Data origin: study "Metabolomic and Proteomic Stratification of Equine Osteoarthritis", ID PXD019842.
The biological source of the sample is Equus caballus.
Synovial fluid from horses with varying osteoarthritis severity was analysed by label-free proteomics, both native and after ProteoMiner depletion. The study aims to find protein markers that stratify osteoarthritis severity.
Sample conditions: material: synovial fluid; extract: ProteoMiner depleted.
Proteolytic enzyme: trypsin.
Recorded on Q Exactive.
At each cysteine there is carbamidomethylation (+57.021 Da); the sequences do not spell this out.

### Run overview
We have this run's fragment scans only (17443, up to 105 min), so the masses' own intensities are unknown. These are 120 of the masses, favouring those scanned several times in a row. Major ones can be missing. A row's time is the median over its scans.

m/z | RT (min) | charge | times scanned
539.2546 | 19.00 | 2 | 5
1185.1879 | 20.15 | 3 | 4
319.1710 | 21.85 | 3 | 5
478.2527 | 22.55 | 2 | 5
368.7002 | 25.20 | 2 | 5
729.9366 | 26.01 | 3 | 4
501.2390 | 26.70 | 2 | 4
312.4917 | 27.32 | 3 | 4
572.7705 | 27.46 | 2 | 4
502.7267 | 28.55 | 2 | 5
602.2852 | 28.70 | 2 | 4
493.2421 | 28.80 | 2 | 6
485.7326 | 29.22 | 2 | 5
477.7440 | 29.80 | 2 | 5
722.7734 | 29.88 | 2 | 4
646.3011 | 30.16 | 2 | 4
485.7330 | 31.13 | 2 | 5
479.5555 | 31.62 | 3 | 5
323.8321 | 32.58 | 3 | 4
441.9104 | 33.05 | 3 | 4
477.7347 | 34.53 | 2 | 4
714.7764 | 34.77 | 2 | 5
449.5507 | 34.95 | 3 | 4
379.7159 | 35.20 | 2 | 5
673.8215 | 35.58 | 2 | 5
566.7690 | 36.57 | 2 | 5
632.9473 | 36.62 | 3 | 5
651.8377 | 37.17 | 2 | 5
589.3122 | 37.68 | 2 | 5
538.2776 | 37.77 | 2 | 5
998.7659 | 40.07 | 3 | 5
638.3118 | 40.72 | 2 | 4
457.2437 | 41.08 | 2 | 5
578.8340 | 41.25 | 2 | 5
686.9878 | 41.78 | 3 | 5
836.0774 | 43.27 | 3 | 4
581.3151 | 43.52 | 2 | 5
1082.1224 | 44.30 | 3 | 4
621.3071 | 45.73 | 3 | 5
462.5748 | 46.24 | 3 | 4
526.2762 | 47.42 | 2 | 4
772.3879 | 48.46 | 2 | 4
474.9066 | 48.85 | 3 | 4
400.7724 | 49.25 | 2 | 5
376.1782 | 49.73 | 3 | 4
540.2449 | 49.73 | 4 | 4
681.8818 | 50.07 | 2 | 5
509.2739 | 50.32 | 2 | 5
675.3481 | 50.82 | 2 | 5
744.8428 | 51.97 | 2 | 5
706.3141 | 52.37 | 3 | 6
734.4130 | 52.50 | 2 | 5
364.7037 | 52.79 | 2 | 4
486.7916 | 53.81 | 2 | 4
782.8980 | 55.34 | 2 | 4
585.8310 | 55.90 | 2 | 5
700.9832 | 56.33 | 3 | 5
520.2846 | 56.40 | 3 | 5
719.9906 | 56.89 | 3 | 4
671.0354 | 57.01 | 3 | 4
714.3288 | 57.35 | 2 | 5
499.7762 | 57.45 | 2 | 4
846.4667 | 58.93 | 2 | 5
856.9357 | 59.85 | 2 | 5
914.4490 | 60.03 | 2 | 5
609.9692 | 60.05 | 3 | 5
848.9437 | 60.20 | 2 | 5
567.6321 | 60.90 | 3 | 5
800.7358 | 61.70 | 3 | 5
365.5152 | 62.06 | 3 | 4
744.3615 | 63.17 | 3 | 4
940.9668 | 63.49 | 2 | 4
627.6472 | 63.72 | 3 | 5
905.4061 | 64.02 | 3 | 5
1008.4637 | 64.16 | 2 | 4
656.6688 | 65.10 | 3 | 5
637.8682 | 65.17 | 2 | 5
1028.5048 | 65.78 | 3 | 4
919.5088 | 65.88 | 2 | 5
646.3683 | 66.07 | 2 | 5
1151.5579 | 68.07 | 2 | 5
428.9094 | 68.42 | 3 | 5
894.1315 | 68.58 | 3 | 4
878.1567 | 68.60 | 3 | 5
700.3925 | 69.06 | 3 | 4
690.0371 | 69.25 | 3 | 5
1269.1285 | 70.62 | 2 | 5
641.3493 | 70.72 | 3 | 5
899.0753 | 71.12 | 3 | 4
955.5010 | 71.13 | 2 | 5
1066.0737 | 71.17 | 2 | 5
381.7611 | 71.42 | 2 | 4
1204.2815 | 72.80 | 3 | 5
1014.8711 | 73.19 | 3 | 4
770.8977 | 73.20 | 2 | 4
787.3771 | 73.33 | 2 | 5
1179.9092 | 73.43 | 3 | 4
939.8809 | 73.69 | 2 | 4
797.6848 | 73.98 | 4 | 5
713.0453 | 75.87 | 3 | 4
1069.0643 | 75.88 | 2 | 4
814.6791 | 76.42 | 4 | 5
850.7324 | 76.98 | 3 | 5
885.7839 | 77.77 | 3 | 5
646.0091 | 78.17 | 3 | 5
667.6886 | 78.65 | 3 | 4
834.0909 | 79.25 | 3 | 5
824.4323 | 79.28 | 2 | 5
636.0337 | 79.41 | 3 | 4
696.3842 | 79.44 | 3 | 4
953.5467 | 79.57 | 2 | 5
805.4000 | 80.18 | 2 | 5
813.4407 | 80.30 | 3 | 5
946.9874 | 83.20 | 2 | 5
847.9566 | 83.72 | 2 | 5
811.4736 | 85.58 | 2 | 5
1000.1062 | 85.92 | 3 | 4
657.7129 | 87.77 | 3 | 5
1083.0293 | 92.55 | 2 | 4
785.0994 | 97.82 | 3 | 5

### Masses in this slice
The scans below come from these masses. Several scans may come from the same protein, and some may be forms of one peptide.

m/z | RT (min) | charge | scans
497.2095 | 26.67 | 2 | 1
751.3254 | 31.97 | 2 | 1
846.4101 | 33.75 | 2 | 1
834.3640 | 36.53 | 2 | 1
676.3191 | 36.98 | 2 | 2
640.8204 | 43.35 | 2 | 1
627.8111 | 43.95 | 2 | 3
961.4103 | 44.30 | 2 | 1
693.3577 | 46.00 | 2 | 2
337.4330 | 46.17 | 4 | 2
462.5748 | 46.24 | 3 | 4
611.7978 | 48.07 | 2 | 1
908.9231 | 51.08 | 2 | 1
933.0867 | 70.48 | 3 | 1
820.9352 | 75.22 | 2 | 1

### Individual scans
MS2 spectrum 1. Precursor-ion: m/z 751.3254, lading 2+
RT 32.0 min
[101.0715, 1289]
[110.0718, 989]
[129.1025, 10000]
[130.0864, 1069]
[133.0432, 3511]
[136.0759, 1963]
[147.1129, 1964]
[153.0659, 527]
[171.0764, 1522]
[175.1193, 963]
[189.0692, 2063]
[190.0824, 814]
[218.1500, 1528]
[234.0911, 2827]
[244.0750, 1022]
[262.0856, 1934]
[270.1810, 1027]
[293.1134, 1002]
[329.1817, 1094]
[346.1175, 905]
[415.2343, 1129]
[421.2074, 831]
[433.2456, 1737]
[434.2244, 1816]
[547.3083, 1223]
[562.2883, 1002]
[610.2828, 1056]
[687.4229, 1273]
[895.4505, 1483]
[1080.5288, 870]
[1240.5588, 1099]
Peptide call: CTCGQGYQLSEAK, probability 99%
Peak labels: 101.0715 imm(Q); 129.1025 y1-H2O+; 130.0864 y1-NH3+; 133.0432 a1+; 136.0759 imm(Y); 147.1129 y1+; 218.1500 y2+; 234.0911 a2+; 244.0750 b2-H2O+; 262.0856 b2+; 329.1817 y3-H2O+; 346.1175 CGQ internal; 434.2244 y4+; 547.3083 y5+; 895.4505 y8+; 1080.5288 y10+; 1240.5588 y11+

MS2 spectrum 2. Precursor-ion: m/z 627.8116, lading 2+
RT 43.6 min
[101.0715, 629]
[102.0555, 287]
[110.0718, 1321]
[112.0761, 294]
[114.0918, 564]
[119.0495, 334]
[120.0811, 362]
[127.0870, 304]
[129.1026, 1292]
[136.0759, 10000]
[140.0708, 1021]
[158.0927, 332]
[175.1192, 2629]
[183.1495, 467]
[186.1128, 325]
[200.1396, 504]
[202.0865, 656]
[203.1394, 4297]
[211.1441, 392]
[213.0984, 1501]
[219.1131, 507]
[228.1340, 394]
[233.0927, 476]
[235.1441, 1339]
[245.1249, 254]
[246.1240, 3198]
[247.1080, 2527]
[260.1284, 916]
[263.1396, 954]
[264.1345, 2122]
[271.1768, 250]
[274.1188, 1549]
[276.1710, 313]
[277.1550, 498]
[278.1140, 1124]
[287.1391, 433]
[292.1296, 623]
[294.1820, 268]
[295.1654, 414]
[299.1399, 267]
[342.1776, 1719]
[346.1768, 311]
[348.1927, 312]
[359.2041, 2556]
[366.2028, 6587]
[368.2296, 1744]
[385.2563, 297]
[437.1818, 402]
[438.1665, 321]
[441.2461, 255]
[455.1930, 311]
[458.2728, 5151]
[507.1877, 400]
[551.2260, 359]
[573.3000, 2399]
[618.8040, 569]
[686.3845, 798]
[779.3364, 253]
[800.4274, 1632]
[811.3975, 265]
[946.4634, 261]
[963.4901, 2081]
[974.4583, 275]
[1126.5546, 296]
Peptide call: QYYNIDVPSR, probability 99%
Peak labels: 101.0715 a1+; 136.0759 imm(Y); 158.0927 y1-NH3+; 175.1192 y1+; 200.1396 NI-CO internal; 228.1340 NI internal; 245.1249 y2-NH3+; 264.1345 a2+; 274.1188 b2-H2O+; 278.1140 YN internal; 292.1296 b2+; 342.1776 y3-NH3+; 359.2041 y3+; 437.1818 b3-H2O+; 438.1665 b3-NH3+; 441.2461 y4-NH3+; 455.1930 b3+; 458.2728 y4+; 551.2260 b4-H2O+; 573.3000 y5+; 618.8040 parent-H2O++; 686.3845 y6+; 779.3364 b6-H2O+; 800.4274 y7+; 946.4634 y8-NH3+; 963.4901 y8+; 1126.5546 y9+

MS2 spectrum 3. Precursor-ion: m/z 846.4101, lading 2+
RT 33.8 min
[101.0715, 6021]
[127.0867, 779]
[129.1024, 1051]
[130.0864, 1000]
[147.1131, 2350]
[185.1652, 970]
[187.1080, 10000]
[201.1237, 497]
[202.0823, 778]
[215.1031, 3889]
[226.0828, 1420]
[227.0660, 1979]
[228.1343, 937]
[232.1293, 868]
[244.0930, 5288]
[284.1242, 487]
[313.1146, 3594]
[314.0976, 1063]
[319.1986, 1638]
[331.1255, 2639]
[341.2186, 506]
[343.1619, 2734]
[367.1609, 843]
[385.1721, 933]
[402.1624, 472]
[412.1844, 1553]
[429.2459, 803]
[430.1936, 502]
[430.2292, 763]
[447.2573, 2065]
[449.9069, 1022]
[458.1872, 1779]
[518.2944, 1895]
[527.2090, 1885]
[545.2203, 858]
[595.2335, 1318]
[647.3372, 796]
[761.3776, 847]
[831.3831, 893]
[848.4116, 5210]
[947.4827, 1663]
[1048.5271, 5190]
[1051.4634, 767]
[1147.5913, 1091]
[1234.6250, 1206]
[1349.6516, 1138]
Peptide call: DVQDSVTVSNEAQTAK, probability 99%
Peak labels: 101.0715 imm(Q); 129.1024 y1-H2O+; 130.0864 y1-NH3+; 147.1131 y1+; 187.1080 a2+; 201.1237 y2-NH3+; 202.0823 SN internal; 215.1031 b2+; 228.1343 VQ internal; 244.0930 QD internal; 313.1146 QDS-H2O internal; 319.1986 y3+; 331.1255 QDS internal; 343.1619 b3+; 402.1624 SNEA internal; 429.2459 y4-H2O+; 430.1936 a4+; 430.2292 y4-NH3+; 447.2573 y4+; 458.1872 b4+; 518.2944 y5+; 527.2090 b5-H2O+; 545.2203 b5+; 647.3372 y6+; 761.3776 y7+; 831.3831 y8-NH3+; 848.4116 y8+; 947.4827 y9+; 1048.5271 y10+; 1147.5913 y11+; 1234.6250 y12+; 1349.6516 y13+

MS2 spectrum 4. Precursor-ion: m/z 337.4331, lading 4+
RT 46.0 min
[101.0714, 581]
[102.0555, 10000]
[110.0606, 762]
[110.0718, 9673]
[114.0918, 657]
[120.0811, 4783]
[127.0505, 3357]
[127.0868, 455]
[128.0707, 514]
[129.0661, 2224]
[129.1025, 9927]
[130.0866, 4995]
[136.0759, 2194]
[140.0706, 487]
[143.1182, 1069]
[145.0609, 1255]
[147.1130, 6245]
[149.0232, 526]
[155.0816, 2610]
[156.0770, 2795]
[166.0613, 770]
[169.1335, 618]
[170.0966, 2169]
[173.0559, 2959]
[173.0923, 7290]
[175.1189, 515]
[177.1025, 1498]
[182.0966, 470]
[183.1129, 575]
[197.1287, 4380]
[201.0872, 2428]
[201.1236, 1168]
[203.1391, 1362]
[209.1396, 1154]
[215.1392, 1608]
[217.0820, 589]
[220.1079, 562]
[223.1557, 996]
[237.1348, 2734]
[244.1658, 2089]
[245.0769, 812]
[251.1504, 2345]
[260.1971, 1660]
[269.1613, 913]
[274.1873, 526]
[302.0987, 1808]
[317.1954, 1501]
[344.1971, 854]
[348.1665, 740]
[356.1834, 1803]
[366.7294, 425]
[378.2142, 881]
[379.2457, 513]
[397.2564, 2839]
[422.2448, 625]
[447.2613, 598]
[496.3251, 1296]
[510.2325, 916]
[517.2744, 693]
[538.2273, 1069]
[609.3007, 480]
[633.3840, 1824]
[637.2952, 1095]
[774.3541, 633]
Peptide call: AEIGDEVHVHLK, probability 99%
Peak labels: 102.0555 imm(E); 110.0718 imm(H); 129.1025 y1-H2O+; 130.0866 y1-NH3+; 147.1130 y1+; 173.0923 a2+; 201.0872 b2+; 260.1971 y2+; 302.0987 GDE internal; 317.1954 y5++; 366.7294 y6++; 379.2457 y3-H2O+; 397.2564 y3+; 422.2448 y7-H2O++; 496.3251 y4+; 517.2744 y9++; 633.3840 y5+

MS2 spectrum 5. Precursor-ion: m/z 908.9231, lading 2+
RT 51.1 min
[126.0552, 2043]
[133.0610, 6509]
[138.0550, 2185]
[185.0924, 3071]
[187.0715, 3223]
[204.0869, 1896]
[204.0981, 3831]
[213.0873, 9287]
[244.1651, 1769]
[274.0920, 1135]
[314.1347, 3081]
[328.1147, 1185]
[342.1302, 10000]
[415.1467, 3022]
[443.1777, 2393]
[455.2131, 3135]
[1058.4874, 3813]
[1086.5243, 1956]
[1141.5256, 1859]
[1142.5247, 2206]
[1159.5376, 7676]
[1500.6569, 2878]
Peptide call: SPDDPNRYITPDELAN, probability 90%
Peak labels: 133.0610 y1+; 185.0924 b2+; 187.0715 y2-NH3+; 204.0981 y2+; 213.0873 PD internal; 314.1347 TPD internal; 328.1147 PDD internal; 342.1302 PDE internal; 415.1467 b4+; 443.1777 TPDE internal; 455.2131 PDEL internal; 1058.4874 b9+; 1141.5256 b10-H2O+; 1142.5247 b10-H2O+ 13C; 1159.5376 b10+; 1500.6569 b13+

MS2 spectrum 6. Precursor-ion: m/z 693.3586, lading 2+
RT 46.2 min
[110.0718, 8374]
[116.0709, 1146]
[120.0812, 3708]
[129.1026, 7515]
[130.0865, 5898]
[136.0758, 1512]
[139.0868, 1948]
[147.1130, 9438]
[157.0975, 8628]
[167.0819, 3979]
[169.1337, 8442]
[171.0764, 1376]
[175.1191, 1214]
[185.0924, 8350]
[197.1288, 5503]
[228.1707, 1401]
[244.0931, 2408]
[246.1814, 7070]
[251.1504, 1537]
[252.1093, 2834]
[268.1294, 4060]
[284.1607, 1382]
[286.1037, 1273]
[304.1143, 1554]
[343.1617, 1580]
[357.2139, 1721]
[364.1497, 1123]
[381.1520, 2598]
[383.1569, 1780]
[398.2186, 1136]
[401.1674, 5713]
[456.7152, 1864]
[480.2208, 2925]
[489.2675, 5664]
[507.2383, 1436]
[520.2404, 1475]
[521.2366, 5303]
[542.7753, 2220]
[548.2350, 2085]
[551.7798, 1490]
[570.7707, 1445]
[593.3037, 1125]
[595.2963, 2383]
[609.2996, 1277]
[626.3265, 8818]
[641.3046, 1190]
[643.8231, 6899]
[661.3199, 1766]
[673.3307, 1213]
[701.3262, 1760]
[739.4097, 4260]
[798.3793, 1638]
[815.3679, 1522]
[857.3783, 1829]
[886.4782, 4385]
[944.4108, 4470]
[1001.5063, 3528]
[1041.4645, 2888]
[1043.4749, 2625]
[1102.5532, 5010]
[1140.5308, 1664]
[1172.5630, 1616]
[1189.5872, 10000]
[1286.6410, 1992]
Peptide call: VPSTDFLHNEVK, probability 99%
Peak labels: 110.0718 imm(H); 120.0812 imm(F); 129.1026 y1-H2O+; 130.0865 y1-NH3+; 147.1130 y1+; 157.0975 PS-CO internal; 167.0819 PS-H2O internal; 169.1337 a2+; 185.0924 PS internal; 197.1288 b2+; 228.1707 y2-H2O+; 244.0931 NE internal; 246.1814 y2+; 251.1504 LH internal; 252.1093 HN internal; 284.1607 b3+; 286.1037 STD-H2O internal; 304.1143 STD internal; 343.1617 NEV internal; 357.2139 y3-H2O+; 364.1497 TDF internal; 381.1520 HNE internal; 398.2186 FLH internal; 401.1674 PSTD internal; 480.2208 HNEV internal; 489.2675 y4+; 542.7753 y9-H2O++; 548.2350 PSTDF internal; 551.7798 y9++; 570.7707 b10++; 595.2963 y10++; 609.2996 y5-NH3+; 626.3265 y5+; 643.8231 y11++; 661.3199 PSTDFL internal; 739.4097 y6+; 886.4782 y7+; 1001.5063 y8+; 1102.5532 y9+; 1140.5308 b10+; 1172.5630 y10-NH3+; 1189.5872 y10+; 1286.6410 y11+

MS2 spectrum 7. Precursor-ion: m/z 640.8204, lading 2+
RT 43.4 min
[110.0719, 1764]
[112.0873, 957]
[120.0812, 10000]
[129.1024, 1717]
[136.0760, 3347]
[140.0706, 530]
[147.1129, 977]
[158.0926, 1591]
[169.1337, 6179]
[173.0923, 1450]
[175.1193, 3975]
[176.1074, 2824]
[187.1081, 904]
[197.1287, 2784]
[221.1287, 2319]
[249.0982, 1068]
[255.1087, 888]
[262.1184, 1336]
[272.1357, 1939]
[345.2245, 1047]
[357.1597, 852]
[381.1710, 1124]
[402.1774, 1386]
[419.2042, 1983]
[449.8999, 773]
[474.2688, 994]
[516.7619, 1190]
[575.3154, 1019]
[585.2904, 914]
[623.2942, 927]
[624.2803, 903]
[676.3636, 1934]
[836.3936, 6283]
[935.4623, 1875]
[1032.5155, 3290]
Peptide call: FTPVCTTELGR, probability 99%
Peak labels: 112.0873 imm(R-NH3); 120.0812 imm(F); 158.0926 y1-NH3+; 169.1337 PV-CO internal; 175.1193 y1+; 197.1287 PV internal; 221.1287 a2+; 345.2245 y3+; 357.1597 PVC internal; 474.2688 y4+; 516.7619 y9++; 575.3154 y5+; 676.3636 y6+; 836.3936 y7+; 935.4623 y8+; 1032.5155 y9+

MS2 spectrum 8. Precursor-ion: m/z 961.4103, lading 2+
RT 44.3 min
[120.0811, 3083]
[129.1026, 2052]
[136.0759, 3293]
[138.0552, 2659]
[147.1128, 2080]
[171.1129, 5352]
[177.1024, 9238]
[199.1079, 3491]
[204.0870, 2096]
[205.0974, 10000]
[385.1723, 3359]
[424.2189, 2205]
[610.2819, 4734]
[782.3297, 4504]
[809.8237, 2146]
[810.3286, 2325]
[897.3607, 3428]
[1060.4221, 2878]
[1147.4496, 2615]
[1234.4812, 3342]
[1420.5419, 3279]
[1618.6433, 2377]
Peptide call: GFVPTGESSYDGDGENYK, probability 99%
Peak labels: 120.0811 imm(F); 129.1026 y1-H2O+; 136.0759 imm(Y); 147.1128 y1+; 171.1129 PT-CO internal; 177.1024 a2+; 199.1079 PT internal; 205.0974 b2+; 385.1723 PTGE internal; 424.2189 y3+; 610.2819 y5+; 782.3297 y7+; 809.8237 y15++; 810.3286 y15++ 13C; 897.3607 y8+; 1060.4221 y9+; 1147.4496 y10+; 1234.4812 y11+; 1420.5419 y13+; 1618.6433 y15+

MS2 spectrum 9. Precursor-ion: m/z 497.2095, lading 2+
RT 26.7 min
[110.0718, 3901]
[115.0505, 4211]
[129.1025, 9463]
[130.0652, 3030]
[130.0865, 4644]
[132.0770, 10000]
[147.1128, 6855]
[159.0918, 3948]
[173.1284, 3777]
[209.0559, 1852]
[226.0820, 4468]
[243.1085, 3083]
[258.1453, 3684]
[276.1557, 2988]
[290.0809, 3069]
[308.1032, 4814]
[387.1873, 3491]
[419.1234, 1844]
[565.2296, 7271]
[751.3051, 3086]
Peptide call: NQWCEEK, probability 99%
Peak labels: 129.1025 y1-H2O+; 130.0865 y1-NH3+; 147.1128 y1+; 159.0918 imm(W); 226.0820 b2-NH3+; 243.1085 b2+; 258.1453 y2-H2O+; 276.1557 y2+; 290.0809 CE internal; 387.1873 y3-H2O+; 419.1234 CEE internal; 565.2296 y4+; 751.3051 y5+

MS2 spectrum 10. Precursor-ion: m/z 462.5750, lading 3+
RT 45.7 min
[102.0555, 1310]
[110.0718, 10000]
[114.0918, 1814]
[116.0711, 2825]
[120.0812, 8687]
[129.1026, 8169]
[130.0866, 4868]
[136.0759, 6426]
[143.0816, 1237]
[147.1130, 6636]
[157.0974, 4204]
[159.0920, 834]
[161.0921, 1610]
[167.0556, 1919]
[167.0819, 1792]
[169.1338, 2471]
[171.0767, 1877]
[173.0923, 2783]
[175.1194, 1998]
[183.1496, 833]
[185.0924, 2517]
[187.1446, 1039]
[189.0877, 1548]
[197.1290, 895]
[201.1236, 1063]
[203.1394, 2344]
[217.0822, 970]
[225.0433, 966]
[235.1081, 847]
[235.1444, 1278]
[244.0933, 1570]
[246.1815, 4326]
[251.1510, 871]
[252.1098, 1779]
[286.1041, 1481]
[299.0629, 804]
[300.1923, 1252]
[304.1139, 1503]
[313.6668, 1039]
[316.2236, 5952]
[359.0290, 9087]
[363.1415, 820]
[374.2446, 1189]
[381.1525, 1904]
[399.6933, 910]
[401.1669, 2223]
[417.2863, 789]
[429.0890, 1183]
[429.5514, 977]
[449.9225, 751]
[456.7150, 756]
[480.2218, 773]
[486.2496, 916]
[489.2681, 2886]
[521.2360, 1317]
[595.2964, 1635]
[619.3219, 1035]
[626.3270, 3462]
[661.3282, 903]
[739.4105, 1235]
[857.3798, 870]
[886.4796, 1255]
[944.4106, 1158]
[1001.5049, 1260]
The same neutral mass as scan 6, at another charge and at about the same time. Recurring here: that scan's y1+, y2+, y4+, y5+, y6+, y7+, y8+ and y10++.
Peptide call: VPSTDFLHNEVK, probability 99%
Peak labels: 102.0555 imm(E); 110.0718 imm(H); 120.0812 imm(F); 129.1026 y1-H2O+; 130.0866 y1-NH3+; 147.1130 y1+; 169.1338 a2+; 197.1290 b2+; 246.1815 y2+; 286.1041 STD-H2O internal; 304.1139 STD internal; 313.6668 y5++; 363.1415 HNE-H2O internal; 381.1525 HNE internal; 401.1669 PSTD internal; 429.5514 y11+++; 480.2218 HNEV internal; 489.2681 y4+; 595.2964 y10++; 626.3270 y5+; 739.4105 y6+; 886.4796 y7+; 1001.5049 y8+

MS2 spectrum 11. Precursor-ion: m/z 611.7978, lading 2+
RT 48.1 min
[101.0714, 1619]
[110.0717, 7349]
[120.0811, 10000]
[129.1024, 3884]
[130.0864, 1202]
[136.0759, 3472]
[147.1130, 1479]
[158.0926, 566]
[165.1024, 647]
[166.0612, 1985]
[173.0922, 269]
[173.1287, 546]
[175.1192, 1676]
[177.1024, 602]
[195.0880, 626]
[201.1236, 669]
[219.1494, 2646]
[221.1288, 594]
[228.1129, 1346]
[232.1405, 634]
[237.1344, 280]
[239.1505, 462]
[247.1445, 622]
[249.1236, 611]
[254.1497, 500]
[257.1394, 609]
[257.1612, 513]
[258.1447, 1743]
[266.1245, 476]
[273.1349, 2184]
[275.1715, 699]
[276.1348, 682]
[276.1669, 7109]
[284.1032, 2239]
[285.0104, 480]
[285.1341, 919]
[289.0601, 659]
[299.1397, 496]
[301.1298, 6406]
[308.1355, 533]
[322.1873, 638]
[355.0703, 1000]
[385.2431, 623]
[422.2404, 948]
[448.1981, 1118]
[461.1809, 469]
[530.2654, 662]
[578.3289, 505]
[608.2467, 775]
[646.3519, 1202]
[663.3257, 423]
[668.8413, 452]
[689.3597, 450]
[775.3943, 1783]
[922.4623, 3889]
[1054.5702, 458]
Peptide call: YHFEALADTR, probability 99%
Peak labels: 110.0717 imm(H); 120.0811 imm(F); 136.0759 imm(Y); 158.0926 y1-NH3+; 175.1192 y1+; 257.1394 HF-CO internal; 273.1349 a2+; 276.1669 y2+; 285.1341 HF internal; 301.1298 b2+; 448.1981 b3+; 530.2654 y9++; 646.3519 y6+; 775.3943 y7+; 922.4623 y8+

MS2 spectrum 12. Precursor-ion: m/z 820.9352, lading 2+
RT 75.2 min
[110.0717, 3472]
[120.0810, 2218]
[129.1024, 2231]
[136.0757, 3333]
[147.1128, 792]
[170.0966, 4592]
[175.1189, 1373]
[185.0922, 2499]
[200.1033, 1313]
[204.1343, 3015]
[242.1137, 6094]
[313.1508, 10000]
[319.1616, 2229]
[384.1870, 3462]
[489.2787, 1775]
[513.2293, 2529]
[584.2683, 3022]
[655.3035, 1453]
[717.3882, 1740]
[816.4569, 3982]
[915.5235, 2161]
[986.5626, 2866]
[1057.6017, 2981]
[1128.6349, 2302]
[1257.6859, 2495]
Peptide call: (ac)-AAGAAEAAAVVVEVGSAR, probability 99%
Peak labels: 175.1189 y1+; 185.0922 b2+; 200.1033 AGA internal; 242.1137 b3+; 313.1508 b4+; 384.1870 b5+; 489.2787 y5+; 513.2293 b6+; 584.2683 b7+; 655.3035 b8+; 717.3882 y7+; 816.4569 y8+; 915.5235 y9+; 986.5626 y10+; 1057.6017 y11+; 1128.6349 y12+; 1257.6859 y13+

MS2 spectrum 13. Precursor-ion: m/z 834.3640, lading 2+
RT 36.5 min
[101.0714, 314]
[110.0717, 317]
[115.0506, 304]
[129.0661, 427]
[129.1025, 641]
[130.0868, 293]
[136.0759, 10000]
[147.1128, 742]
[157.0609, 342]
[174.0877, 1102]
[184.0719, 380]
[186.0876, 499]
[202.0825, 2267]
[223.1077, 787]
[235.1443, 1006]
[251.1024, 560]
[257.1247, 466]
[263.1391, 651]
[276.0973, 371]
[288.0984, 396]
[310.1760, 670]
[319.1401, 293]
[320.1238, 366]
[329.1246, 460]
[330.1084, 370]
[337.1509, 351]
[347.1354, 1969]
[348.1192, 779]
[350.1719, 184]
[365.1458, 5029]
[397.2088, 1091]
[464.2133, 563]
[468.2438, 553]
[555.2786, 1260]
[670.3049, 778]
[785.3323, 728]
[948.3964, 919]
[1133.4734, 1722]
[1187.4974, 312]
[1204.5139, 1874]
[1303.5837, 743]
Peptide call: NSYVAGQYDDSASYK, probability 99%
Peak labels: 101.0714 imm(Q); 129.0661 AG internal; 129.1025 y1-H2O+; 130.0868 y1-NH3+; 136.0759 imm(Y); 147.1128 y1+; 174.0877 a2+; 184.0719 b2-H2O+; 186.0876 GQ internal; 202.0825 b2+; 223.1077 SY-CO internal; 235.1443 YV-CO internal; 251.1024 SY internal; 257.1247 AGQ internal; 263.1391 YV internal; 310.1760 y2+; 337.1509 a3+; 347.1354 b3-H2O+; 348.1192 b3-NH3+; 350.1719 SYV internal; 365.1458 b3+; 397.2088 y3+; 464.2133 b4+; 468.2438 y4+; 555.2786 y5+; 670.3049 y6+; 785.3323 y7+; 948.3964 y8+; 1133.4734 y10+; 1187.4974 y11-NH3+; 1204.5139 y11+; 1303.5837 y12+

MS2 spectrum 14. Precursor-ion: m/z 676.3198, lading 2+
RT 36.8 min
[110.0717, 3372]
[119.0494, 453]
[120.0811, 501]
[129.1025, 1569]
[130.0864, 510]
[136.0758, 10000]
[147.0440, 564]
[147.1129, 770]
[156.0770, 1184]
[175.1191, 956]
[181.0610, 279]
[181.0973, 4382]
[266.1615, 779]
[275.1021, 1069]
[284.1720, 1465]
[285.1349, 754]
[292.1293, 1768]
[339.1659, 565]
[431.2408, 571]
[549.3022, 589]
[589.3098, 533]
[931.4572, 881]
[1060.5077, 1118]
Peptide call: YQEGGVESAFHK, probability 99%
Peak labels: 110.0717 imm(H); 120.0811 imm(F); 129.1025 y1-H2O+; 130.0864 y1-NH3+; 136.0758 imm(Y); 147.1129 y1+; 266.1615 y2-H2O+; 275.1021 b2-NH3+; 284.1720 y2+; 285.1349 FH internal; 292.1293 b2+; 431.2408 y3+; 589.3098 y5+; 931.4572 y9+; 1060.5077 y10+

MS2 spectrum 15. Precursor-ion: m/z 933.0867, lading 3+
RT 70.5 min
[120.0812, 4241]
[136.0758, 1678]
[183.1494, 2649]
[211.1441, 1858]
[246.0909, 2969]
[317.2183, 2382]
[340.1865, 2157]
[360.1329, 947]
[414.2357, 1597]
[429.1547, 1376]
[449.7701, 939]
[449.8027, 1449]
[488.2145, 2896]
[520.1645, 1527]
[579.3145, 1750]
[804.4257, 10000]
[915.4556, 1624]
Peptide call: NMNCIEMGGNPLENSGFQPGAFDGLK, probability 60%
Peak labels: 120.0812 imm(F); 183.1494 PL-CO internal; 211.1441 PL internal; 246.0909 b2+; 317.2183 y3+; 340.1865 PLE internal; 360.1329 b3+; 414.2357 y4-H2O+; 488.2145 PGAFD internal; 520.1645 b4+; 579.3145 y5+; 804.4257 y8+; 915.4556 y9-NH3+

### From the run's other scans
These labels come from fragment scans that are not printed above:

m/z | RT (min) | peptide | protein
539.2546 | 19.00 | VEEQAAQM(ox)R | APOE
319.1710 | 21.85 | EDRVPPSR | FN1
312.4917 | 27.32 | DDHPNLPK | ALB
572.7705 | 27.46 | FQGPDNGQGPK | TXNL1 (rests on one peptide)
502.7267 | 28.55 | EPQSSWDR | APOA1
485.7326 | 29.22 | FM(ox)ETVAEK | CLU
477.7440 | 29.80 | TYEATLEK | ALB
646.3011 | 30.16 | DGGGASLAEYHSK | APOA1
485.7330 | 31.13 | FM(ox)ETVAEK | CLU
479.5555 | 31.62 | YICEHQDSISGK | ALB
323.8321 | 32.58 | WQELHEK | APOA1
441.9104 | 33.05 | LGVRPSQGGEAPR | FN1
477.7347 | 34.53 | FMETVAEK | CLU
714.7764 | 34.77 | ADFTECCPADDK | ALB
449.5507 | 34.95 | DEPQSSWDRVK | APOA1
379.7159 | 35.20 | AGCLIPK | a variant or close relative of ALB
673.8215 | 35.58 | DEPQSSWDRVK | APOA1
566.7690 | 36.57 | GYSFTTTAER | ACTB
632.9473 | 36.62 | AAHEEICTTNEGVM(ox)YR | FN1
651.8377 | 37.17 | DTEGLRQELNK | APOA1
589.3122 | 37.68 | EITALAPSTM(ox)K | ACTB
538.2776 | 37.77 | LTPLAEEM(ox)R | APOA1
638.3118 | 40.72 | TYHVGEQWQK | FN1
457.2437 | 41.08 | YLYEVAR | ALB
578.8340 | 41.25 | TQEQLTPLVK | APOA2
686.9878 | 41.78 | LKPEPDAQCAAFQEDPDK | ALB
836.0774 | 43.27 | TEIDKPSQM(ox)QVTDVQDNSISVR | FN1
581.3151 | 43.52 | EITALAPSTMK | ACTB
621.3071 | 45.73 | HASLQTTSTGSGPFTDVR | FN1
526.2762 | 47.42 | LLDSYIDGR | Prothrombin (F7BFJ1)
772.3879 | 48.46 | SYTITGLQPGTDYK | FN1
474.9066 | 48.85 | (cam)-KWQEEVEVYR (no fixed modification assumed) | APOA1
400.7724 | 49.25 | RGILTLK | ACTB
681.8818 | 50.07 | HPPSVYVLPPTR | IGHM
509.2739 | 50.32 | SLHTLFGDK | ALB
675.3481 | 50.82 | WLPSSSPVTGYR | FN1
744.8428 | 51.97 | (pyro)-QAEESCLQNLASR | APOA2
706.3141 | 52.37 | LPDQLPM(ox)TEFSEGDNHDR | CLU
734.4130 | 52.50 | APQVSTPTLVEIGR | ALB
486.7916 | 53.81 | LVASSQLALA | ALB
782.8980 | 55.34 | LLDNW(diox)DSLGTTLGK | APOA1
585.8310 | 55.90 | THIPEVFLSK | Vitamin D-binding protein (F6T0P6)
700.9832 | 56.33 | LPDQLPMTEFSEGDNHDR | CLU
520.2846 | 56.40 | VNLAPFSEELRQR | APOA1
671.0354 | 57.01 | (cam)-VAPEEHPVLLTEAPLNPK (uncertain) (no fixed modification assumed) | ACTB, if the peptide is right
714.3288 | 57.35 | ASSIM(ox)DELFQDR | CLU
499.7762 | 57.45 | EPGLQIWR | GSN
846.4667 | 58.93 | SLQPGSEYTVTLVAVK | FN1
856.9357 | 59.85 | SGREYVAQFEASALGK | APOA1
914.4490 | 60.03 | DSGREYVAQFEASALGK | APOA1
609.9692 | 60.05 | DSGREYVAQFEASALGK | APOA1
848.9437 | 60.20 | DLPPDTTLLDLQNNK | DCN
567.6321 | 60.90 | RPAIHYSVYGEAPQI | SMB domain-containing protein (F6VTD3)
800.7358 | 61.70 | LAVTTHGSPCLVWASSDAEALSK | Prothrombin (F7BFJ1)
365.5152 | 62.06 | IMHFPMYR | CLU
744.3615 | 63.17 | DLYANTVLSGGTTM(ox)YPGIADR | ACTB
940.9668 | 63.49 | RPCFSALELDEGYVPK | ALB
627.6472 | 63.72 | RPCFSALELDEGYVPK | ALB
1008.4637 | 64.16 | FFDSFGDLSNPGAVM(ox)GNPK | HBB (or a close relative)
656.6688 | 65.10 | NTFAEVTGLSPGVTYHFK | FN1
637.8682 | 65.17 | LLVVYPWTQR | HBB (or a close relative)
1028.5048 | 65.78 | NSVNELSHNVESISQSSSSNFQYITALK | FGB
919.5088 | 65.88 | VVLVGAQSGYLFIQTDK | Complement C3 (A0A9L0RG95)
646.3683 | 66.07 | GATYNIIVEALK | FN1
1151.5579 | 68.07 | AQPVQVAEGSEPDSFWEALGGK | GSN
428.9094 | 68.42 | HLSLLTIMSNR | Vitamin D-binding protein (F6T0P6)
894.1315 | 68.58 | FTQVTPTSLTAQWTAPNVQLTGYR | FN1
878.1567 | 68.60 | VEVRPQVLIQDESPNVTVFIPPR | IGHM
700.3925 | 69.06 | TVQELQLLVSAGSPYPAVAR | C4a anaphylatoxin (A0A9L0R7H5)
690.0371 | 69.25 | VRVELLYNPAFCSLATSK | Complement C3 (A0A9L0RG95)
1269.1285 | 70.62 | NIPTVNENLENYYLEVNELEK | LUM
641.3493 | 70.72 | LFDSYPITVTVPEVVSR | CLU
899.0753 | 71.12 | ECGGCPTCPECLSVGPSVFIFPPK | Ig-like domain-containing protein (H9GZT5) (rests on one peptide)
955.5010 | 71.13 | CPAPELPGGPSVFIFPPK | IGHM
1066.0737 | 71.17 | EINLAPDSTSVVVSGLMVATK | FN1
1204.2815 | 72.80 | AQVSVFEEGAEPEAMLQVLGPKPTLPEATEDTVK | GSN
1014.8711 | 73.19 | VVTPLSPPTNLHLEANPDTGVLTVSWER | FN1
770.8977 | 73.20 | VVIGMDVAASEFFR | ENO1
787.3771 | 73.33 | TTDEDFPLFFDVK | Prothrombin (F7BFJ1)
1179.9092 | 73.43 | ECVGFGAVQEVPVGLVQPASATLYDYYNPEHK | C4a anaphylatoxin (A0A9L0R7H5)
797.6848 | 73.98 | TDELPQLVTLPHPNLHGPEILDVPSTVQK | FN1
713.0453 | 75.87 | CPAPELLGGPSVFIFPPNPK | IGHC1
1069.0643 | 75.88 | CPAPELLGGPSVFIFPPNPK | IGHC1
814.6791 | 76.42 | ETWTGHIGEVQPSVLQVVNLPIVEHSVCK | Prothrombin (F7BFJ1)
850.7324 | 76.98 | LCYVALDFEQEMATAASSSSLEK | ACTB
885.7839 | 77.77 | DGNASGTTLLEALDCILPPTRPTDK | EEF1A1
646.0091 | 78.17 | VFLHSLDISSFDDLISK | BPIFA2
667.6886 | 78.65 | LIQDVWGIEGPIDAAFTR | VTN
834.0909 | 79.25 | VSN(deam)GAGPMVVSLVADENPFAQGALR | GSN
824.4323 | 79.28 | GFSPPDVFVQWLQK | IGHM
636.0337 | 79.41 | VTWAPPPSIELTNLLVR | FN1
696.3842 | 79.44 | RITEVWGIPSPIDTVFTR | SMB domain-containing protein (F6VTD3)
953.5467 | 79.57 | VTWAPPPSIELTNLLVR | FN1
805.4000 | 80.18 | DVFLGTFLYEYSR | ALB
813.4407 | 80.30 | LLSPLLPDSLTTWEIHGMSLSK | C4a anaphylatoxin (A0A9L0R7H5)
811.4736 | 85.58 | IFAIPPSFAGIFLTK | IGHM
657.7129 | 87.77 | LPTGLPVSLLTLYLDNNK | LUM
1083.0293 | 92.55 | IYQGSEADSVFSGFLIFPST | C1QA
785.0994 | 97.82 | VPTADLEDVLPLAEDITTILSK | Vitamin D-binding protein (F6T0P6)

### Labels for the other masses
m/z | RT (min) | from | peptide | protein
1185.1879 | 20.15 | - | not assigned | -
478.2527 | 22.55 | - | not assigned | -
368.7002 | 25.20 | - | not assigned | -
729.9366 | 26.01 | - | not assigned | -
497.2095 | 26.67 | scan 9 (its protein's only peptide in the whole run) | NQWCEEK | S-phase kinase-associated protein 1-like protein (K9KFE5) (rests on one peptide)
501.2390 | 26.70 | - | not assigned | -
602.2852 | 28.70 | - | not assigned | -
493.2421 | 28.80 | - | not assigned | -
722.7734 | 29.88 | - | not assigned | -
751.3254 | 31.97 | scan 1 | CTCGQGYQLSEAK | LTBP1
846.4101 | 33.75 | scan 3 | DVQDSVTVSNEAQTAK | CAPZA1
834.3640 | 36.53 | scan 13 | NSYVAGQYDDSASYK | G6PD
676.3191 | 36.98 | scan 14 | YQEGGVESAFHK | CAPG
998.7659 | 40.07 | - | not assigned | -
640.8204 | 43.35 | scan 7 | FTPVCTTELGR | PRDX6
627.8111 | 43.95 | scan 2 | QYYNIDVPSR | SMB domain-containing protein (F6VTD3)
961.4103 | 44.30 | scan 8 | GFVPTGESSYDGDGENYK | LTBP1
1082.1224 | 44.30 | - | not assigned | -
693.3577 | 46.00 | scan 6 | VPSTDFLHNEVK | SMB domain-containing protein (F6VTD3)
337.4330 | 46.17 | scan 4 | AEIGDEVHVHLK | Ceruloplasmin (F6PQ46)
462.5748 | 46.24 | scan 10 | VPSTDFLHNEVK | SMB domain-containing protein (F6VTD3)
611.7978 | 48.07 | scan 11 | YHFEALADTR | C8A
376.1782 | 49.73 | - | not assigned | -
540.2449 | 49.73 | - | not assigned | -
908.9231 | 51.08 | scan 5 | SPDDPNRYITPDELAN | ENO1
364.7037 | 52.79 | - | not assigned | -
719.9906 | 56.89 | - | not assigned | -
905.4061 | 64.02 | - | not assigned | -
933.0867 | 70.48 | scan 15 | NMNCIEMGGNPLENSGFQPGAFDGLK (uncertain) | BGN, if the peptide is right
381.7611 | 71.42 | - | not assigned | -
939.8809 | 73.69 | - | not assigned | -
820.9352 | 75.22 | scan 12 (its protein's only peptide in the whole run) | (ac)-AAGAAEAAAVVVEVGSAR | GLRX3 (rests on one peptide)
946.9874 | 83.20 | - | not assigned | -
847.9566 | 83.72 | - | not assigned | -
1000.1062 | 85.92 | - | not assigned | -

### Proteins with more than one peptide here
- Scans 1 and 8: 2 peptides of Latent-transforming growth factor beta-binding protein 1 (LTBP1, F6W6E8). These scans cover residues 1099-1111 and 1400-1417 of its 1715 residues.
- Scans 2, 6 and 10: 2 peptides of SMB domain-containing protein (F6VTD3). These scans cover residues 297-308 and 344-353 of its 374 residues.